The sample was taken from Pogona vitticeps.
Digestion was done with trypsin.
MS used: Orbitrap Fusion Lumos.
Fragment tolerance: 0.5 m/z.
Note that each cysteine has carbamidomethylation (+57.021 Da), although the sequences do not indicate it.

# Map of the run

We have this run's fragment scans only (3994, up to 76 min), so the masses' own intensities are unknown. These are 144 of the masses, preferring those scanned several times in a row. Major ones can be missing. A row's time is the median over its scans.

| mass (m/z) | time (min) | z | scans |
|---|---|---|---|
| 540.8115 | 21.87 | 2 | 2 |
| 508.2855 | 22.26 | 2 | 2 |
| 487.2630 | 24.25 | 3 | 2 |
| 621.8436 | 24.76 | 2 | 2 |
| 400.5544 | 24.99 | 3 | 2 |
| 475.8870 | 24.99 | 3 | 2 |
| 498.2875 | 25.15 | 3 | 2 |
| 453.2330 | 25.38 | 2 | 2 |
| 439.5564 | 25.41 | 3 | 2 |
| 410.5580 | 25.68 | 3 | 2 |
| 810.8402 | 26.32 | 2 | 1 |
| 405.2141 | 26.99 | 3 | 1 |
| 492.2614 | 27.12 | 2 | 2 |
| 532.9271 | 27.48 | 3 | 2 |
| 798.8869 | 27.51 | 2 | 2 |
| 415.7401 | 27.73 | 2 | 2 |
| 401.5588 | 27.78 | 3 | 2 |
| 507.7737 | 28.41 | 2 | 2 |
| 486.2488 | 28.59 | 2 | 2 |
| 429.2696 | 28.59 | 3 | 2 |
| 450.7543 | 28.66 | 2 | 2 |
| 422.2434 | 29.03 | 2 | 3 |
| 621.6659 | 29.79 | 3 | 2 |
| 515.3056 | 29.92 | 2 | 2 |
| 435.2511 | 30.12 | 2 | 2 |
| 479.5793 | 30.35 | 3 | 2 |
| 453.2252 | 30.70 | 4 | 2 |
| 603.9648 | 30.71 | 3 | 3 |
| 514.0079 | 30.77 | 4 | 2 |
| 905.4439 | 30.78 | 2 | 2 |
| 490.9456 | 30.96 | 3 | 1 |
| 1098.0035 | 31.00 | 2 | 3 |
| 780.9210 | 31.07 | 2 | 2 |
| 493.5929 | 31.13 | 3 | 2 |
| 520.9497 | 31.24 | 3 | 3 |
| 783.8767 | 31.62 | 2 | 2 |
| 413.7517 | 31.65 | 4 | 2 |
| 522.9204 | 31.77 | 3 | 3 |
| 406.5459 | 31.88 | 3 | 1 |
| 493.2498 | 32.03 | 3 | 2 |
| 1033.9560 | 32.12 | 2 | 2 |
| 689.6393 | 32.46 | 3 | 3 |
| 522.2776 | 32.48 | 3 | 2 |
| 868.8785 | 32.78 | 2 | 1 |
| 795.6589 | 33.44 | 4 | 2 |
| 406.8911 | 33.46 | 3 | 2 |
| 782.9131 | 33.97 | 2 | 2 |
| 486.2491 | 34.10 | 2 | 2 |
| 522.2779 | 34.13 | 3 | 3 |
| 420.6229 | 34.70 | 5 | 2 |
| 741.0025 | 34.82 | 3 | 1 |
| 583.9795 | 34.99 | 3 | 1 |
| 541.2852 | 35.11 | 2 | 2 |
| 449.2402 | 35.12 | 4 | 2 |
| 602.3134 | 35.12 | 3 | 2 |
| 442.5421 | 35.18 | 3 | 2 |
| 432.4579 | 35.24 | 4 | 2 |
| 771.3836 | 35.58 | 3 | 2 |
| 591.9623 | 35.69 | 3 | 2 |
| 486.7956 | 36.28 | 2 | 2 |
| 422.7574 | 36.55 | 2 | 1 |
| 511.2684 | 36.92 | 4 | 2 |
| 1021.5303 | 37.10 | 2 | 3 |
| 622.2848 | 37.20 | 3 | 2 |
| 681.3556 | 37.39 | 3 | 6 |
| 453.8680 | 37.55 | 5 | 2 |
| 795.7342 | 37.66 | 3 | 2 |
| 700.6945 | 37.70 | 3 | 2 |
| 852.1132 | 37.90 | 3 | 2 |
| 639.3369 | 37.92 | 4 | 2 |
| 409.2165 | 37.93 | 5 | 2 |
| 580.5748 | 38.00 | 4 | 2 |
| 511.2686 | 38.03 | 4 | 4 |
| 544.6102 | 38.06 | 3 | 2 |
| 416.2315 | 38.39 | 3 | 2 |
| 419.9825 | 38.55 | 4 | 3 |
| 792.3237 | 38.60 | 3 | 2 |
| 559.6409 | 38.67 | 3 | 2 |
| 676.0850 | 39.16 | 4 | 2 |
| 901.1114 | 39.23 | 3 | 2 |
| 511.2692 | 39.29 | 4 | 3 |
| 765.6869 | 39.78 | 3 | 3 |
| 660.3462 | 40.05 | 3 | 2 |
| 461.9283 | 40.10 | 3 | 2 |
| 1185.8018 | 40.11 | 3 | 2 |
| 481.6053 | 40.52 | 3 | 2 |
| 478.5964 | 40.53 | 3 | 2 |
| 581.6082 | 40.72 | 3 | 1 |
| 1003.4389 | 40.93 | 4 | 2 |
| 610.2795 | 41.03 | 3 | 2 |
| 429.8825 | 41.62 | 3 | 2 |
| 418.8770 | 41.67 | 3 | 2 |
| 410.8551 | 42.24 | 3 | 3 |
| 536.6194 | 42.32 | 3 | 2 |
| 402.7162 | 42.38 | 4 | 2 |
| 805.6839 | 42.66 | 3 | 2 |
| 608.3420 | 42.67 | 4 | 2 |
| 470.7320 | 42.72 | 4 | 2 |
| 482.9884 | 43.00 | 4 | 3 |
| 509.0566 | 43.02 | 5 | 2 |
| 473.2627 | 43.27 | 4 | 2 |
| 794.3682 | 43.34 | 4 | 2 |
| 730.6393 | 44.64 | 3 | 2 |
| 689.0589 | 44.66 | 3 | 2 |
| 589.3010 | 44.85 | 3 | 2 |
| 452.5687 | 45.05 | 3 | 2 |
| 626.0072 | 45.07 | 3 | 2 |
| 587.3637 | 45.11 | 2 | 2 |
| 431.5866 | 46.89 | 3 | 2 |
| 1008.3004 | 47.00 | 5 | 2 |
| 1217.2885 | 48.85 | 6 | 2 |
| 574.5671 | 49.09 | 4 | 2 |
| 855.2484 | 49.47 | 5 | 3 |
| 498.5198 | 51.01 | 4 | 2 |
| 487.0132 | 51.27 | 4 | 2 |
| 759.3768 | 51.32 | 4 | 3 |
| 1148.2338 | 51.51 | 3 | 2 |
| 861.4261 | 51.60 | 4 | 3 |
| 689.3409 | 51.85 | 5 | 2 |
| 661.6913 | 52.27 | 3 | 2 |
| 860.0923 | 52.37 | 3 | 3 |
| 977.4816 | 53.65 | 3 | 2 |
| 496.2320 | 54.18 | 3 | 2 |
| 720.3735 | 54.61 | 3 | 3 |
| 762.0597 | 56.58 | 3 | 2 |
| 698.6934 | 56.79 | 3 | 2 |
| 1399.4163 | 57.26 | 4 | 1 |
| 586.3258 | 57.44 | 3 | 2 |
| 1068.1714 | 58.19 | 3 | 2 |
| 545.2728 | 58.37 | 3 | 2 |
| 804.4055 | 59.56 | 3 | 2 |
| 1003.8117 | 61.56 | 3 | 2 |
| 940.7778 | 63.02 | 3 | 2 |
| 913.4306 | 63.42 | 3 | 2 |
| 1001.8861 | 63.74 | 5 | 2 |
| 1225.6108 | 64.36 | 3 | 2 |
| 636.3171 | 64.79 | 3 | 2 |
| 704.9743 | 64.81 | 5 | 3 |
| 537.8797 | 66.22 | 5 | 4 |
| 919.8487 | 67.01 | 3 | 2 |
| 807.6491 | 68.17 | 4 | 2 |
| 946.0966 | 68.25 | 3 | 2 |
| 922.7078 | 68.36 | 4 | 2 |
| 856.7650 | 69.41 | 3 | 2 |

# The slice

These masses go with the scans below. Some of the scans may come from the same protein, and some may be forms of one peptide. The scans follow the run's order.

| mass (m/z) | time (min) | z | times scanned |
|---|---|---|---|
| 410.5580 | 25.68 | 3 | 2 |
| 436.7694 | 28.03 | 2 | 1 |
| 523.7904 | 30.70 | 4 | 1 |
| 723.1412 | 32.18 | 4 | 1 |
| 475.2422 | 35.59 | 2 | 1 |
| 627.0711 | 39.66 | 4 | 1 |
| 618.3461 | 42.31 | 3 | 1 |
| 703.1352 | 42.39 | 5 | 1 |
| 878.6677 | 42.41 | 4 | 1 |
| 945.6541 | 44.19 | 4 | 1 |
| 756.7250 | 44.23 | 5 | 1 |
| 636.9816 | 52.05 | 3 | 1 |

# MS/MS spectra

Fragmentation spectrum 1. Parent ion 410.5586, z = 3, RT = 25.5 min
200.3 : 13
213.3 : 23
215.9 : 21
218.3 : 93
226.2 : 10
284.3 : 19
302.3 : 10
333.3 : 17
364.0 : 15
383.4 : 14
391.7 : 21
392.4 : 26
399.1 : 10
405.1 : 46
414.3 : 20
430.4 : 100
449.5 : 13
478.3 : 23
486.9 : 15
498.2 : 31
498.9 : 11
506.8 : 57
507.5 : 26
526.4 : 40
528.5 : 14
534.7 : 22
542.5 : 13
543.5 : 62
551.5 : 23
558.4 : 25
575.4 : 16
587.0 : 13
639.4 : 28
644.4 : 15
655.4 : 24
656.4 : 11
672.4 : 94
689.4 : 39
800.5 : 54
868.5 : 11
Possible peptides:
  GSIRSGNKPDAK | very strong, 99%
Ions assigned: 215.9 [y4(2+)]; 218.3 [y2]; 333.3 [y3]; 391.7 [y11(3+) or b8-H2O(2+)]; 414.3 [b4]; 430.4 [y4]; 449.5 [b9(2+)]; 486.9 [y9(2+)]; 506.8 [b10(2+)]; 542.5 [b11(2+)]; 543.5 [y10(2+)]; 558.4 [y5 or b6]; 587.0 [y11(2+)]; 655.4 [y6-NH3 or b7-NH3]; 672.4 [y6 or b7]; 800.5 [b8]

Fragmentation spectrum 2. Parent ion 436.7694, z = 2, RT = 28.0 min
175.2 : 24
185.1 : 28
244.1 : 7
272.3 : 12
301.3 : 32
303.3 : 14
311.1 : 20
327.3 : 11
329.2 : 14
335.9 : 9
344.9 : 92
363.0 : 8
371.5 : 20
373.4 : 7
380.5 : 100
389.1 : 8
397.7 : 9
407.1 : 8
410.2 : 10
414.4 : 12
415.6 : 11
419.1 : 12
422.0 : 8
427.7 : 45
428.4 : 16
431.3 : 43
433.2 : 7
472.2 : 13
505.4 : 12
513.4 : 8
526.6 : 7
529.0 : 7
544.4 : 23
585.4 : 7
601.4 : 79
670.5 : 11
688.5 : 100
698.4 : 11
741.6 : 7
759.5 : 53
Possible peptides:
  [Acetyl]-AASGIKKR | very strong, 99%
Ions assigned: 175.2 [y1]; 185.1 [b2]; 244.1 [a3]; 301.3 [y5(2+)]; 303.3 [y2]; 311.1 [b4-H2O]; 329.2 [b4]; 335.9 [y6-H2O(2+)]; 344.9 [y6(2+)]; 371.5 [y7-H2O(2+)]; 380.5 [y7(2+)]; 427.7 [p-H2O(2+)]; 431.3 [y3]; 544.4 [y4]; 601.4 [y5]; 670.5 [y6-H2O or a7]; 688.5 [y6]; 698.4 [b7]; 741.6 [y7-H2O]; 759.5 [y7]

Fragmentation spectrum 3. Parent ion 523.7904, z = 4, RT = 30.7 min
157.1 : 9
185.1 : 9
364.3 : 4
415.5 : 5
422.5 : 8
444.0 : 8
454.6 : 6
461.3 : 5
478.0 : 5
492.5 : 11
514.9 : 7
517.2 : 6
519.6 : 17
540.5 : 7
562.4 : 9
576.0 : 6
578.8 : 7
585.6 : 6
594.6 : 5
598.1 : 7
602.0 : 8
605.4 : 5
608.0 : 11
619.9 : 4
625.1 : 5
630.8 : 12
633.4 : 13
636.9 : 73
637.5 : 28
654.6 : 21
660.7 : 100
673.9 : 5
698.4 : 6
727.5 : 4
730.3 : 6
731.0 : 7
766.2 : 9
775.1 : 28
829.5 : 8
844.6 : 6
Possible peptides:
  IASSGKPEKPNPGPVATGEKK | very strong, 99%
Ions assigned: 157.1 [a2]; 185.1 [b2]; 415.5 [y8(2+)]; 444.0 [y9(2+)]; 461.3 [y4]; 492.5 [y10(2+)]; 519.6 [p-H2O(4+)]; 562.4 [y5]; 598.1 [y12(2+)]; 608.0 [y18(3+)]; 633.4 [y6]; 636.9 [y19(3+)]; 660.7 [y20(3+)]; 730.3 [b15(2+)]; 766.2 [b16(2+) or y15-H2O(2+)]; 775.1 [y15(2+)]; 829.5 [y8]

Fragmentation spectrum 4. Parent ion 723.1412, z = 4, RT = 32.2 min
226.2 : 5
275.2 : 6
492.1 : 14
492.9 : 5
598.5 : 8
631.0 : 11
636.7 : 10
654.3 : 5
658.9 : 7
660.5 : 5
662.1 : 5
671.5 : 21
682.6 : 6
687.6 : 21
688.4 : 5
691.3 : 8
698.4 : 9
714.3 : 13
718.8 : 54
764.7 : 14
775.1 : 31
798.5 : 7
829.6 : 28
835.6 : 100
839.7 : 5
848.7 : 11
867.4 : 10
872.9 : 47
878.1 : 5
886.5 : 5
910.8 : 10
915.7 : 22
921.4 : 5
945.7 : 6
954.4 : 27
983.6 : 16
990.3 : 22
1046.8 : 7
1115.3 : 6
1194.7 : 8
Relative to scan 3, this peptide measures about 797.40 Da heavier. Recurring here: that scan's y8, y15(2+) and y20(3+).
Possible peptides:
  SGNKPDAKIASSGKPEKPNPGPVATGEKK | very strong, 99%
Ions assigned: 275.2 [y2]; 492.1 [b10(2+) or y10(2+)]; 636.7 [b19(3+) or y19(3+)]; 660.5 [y20(3+)]; 662.1 [y13(2+)]; 671.5 [b14(2+)]; 698.4 [y21(3+)]; 714.3 [b22-H2O(3+) or y7-H2O]; 718.8 [p-H2O(4+)]; 764.7 [y23(3+)]; 775.1 [y15(2+)]; 798.5 [b8]; 829.6 [y8]; 835.6 [y25(3+)]; 848.7 [b17(2+)]; 867.4 [y17(2+)]; 872.9 [b27(3+)]; 878.1 [y26(3+)]; 886.5 [y9]; 910.8 [y18(2+)]; 954.4 [b19(2+) or y19(2+)]; 983.6 [y10]; 990.3 [y20(2+)]; 1046.8 [y21(2+)]; 1194.7 [y12]

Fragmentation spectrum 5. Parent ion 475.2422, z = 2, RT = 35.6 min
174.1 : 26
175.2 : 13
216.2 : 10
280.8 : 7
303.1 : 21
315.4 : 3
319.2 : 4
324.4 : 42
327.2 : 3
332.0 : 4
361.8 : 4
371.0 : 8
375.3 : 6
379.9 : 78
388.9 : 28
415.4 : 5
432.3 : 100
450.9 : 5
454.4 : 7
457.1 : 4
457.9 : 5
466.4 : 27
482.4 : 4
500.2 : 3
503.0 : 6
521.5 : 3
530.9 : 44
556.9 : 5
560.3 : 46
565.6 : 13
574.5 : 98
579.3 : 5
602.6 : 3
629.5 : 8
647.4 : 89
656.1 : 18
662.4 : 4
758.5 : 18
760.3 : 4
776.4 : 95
Possible peptides:
  [Acetyl]-MESKGSIR | very strong, 99%
Ions assigned: 174.1 [b1]; 175.2 [y1]; 280.8 [y5(2+)]; 303.1 [b2]; 324.4 [y6(2+)]; 375.3 [y3]; 388.9 [y7(2+)]; 432.3 [y4]; 466.4 [p-H2O(2+)]; 500.2 [b4-H2O]; 560.3 [y5]; 629.5 [y6-H2O]; 647.4 [y6]; 662.4 [b6]; 758.5 [y7-H2O]; 776.4 [y7]

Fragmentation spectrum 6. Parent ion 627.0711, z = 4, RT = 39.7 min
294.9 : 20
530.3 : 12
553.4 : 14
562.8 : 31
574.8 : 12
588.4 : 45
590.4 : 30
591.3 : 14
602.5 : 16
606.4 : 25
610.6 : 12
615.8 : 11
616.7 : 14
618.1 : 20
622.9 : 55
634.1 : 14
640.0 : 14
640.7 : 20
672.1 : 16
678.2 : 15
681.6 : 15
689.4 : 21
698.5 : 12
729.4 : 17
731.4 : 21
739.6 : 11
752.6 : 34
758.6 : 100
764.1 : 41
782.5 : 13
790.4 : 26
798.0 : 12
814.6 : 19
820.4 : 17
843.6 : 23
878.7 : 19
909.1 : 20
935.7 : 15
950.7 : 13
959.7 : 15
Possible peptides:
  HLEKQIEEHGRQTVMTPQSTR | very strong, 99%
Ions assigned: 294.9 [y5(2+)]; 562.8 [b14(3+)]; 574.8 [y10(2+)]; 588.4 [y5]; 622.9 [p-H2O(4+)]; 681.6 [y12(2+)]; 689.4 [y6]; 731.4 [b6-H2O]; 752.6 [y19(3+)]; 790.4 [y20(3+)]; 814.6 [y14(2+)]; 820.4 [y7]; 843.6 [b14(2+)]; 878.7 [b7 or y15(2+)]; 909.1 [b15(2+)]; 935.7 [y16(2+)]; 950.7 [b16-H2O(2+)]; 959.7 [b16(2+)]

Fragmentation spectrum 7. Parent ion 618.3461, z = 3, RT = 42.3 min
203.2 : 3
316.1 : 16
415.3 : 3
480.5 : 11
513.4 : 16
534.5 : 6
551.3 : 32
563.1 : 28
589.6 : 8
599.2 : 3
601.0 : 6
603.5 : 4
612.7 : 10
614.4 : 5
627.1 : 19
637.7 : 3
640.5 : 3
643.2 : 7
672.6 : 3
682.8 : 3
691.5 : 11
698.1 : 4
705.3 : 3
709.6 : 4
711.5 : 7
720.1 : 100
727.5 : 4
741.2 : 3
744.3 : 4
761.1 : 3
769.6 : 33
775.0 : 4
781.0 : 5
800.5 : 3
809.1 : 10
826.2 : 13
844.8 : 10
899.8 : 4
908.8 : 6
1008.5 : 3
Possible peptides:
  SDLVGEKGPTQTPVRLR | very strong, 99%
Ions assigned: 203.2 [b2]; 316.1 [b3]; 415.3 [b4]; 480.5 [y13(3+)]; 513.4 [y14(3+)]; 534.5 [y9(2+)]; 551.3 [y15(3+)]; 563.1 [y10(2+)]; 589.6 [y16(3+)]; 612.7 [p-H2O(3+)]; 627.1 [y11(2+)]; 640.5 [y5]; 691.5 [y12(2+)]; 705.3 [b14(2+)]; 720.1 [y13(2+)]; 769.6 [y14(2+)]; 826.2 [y15(2+)]

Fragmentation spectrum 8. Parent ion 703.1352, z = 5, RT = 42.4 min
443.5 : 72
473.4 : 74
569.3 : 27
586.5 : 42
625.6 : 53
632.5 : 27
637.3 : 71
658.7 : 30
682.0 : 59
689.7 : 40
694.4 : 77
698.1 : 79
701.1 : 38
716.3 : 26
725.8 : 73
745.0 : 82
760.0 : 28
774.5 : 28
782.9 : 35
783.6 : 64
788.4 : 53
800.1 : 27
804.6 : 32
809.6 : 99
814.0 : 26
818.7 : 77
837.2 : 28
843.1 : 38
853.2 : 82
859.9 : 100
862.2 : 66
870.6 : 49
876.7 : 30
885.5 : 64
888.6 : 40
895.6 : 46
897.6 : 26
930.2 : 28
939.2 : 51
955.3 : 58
Possible peptides:
  VSPCHSRQPSIISDASATEGDRSSTPSDINSPR | very strong, 99%
Ions assigned: 473.4 [y4]; 586.5 [y5]; 625.6 [b11(2+)]; 632.5 [b18(3+)]; 682.0 [b12(2+)]; 716.3 [y13(2+) or b13-H2O(2+)]; 782.9 [b14(2+)]; 788.4 [y7]; 814.0 [b23(3+)]; 818.7 [b15(2+)]; 859.9 [y16(2+)]; 862.2 [b16(2+)]; 876.7 [b25(3+)]; 885.5 [y8]; 895.6 [y17(2+)]; 897.6 [b17(2+)]; 930.2 [y18-H2O(2+)]; 939.2 [y18(2+)]

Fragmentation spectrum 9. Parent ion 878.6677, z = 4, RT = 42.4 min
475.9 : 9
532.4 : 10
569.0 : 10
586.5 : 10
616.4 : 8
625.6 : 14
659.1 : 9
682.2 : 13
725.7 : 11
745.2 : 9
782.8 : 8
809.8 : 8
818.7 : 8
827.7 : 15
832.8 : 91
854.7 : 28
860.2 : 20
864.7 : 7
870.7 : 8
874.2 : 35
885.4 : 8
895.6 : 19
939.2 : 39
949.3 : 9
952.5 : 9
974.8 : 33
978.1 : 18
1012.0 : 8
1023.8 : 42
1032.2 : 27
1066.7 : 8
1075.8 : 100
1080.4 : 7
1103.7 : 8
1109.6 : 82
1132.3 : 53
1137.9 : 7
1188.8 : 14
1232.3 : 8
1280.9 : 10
The same neutral mass as scan 8, at another charge and at about the same time. Recurring here: scan 8's b12(2+), b14(2+), b15(2+), y5, y8, y16(2+), y17(2+) and y18(2+).
Possible peptides:
  VSPCHSRQPSIISDASATEGDRSSTPSDINSPR | very strong, 99%
Ions assigned: 569.0 [b10(2+)]; 586.5 [y5]; 625.6 [b11(2+)]; 659.1 [y12(2+)]; 682.2 [b12(2+)]; 725.7 [b13(2+)]; 745.2 [y14(2+)]; 782.8 [b14(2+)]; 818.7 [b15(2+)]; 860.2 [y16(2+)]; 874.2 [p-H2O(4+)]; 885.4 [y8]; 895.6 [y17(2+)]; 939.2 [y18(2+)]; 952.5 [b8]; 974.8 [y19(2+)]; 978.1 [y28(3+)]; 1023.8 [y29(3+)]; 1032.2 [y20(2+) or b20-H2O(2+)]; 1066.7 [y21-H2O(2+)]; 1075.8 [y21(2+)]; 1109.6 [y31(3+)]; 1132.3 [y22(2+)]; 1188.8 [y23(2+)]; 1232.3 [y24(2+)]; 1280.9 [y25(2+)]

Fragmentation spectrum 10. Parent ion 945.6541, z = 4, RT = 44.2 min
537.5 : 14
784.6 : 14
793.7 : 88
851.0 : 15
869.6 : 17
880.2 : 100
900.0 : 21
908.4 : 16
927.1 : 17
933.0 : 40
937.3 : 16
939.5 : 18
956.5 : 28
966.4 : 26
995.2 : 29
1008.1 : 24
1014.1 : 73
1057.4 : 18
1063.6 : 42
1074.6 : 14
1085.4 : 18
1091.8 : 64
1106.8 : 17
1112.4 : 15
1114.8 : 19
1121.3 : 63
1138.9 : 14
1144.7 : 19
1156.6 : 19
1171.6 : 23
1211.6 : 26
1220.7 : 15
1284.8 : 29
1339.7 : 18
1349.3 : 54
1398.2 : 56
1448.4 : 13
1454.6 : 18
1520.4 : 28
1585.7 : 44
Possible peptides:
  SSSSASSFGSVVEEQEGGHDDDPGMESQSSSGTPHKR | strong, 90%
Ions assigned: 537.5 [y4]; 793.7 [y15(2+)]; 851.0 [y16(2+) or y24-H2O(3+)]; 869.6 [y8]; 900.0 [y25(3+)]; 908.4 [y17(2+)]; 933.0 [y26(3+)]; 939.5 [y9-NH3]; 956.5 [y9]; 966.4 [b11-H2O or y18(2+)]; 1014.1 [y29(3+)]; 1091.8 [y21(2+) or y31(3+)]; 1121.3 [y32(3+)]; 1144.7 [y33(3+)]; 1171.6 [y11]; 1284.8 [y24(2+)]; 1339.7 [b27-H2O(2+)]; 1349.3 [y25(2+)]; 1448.4 [y27(2+)]; 1520.4 [y29(2+)]; 1585.7 [y15]

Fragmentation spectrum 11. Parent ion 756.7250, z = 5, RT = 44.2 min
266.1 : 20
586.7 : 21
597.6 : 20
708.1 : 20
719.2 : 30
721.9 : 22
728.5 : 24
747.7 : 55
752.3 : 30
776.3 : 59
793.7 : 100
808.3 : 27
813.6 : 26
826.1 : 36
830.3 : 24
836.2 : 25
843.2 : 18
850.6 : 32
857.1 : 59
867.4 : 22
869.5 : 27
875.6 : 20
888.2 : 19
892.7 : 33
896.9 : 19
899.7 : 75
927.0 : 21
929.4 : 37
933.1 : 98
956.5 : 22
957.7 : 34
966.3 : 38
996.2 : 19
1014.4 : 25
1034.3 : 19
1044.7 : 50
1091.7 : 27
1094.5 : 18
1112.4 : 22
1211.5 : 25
Same neutral mass as scan 10, at another charge and at about the same time. Recurring here: that scan's y8, y9, y15(2+), y25(3+) and y26(3+).
Possible peptides:
  SSSSASSFGSVVEEQEGGHDDDPGMESQSSSGTPHKR | strong, 90%
Ions assigned: 793.7 [y15(2+)]; 857.1 [b18(2+)]; 867.4 [b10-H2O]; 869.5 [y8]; 899.7 [y25(3+)]; 933.1 [y26(3+)]; 956.5 [y9]; 1034.3 [y19(2+)]; 1091.7 [y21(2+)]

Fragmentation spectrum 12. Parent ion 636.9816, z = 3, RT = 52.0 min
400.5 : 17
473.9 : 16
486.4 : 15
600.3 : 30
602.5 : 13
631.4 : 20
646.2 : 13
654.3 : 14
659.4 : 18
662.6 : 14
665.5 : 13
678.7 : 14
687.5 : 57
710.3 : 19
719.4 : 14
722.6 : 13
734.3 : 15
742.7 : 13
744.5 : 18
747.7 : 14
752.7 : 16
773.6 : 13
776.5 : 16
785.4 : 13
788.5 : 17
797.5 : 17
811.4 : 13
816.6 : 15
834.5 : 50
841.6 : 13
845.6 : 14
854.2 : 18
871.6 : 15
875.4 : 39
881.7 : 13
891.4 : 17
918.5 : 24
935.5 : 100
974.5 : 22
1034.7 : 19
Possible peptides:
  SPMGKENMVTFSNTLPR | very strong, 99%
Ions assigned: 486.4 [y4]; 600.3 [y5]; 687.5 [y6]; 744.5 [b7]; 797.5 [y14(2+)]; 834.5 [y7]; 875.4 [b8]; 935.5 [y8]; 974.5 [b9]; 1034.7 [y9]

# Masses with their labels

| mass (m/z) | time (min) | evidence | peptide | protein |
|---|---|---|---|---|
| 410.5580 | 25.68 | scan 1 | GSIRSGNKPDAK | CEND1 |
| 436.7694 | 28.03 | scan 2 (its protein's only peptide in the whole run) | [Acetyl]-AASGIKKR | SLC7A5 (rests on one peptide) |
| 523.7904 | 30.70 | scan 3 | IASSGKPEKPNPGPVATGEKK | CEND1 |
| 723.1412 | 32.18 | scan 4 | SGNKPDAKIASSGKPEKPNPGPVATGEKK | CEND1 |
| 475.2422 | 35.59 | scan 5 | [Acetyl]-MESKGSIR | CEND1 |
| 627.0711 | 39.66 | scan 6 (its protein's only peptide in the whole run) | HLEKQIEEHGRQTVMTPQSTR | GPRIN1 (rests on one peptide) |
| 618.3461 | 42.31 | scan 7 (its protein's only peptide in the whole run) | SDLVGEKGPTQTPVRLR | SURF1 (rests on one peptide) |
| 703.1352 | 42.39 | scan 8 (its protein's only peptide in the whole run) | VSPCHSRQPSIISDASATEGDRSSTPSDINSPR | KAZN (rests on one peptide) |
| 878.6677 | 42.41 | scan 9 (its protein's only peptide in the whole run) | VSPCHSRQPSIISDASATEGDRSSTPSDINSPR | KAZN (rests on one peptide) |
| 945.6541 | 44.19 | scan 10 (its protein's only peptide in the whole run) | SSSSASSFGSVVEEQEGGHDDDPGMESQSSSGTPHKR | RAP1GAP (rests on one peptide) |
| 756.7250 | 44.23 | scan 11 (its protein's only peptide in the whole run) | SSSSASSFGSVVEEQEGGHDDDPGMESQSSSGTPHKR | RAP1GAP (rests on one peptide) |
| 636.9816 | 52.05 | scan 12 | SPMGKENMVTFSNTLPR | PLPPR4 |

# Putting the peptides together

- Scans 1, 3, 4 and 5: 4 peptides of Cell cycle exit and neuronal differentiation protein 1 (CEND1, A0ABM5F8I4). These scans cover residues 1-37 of its 137 residues.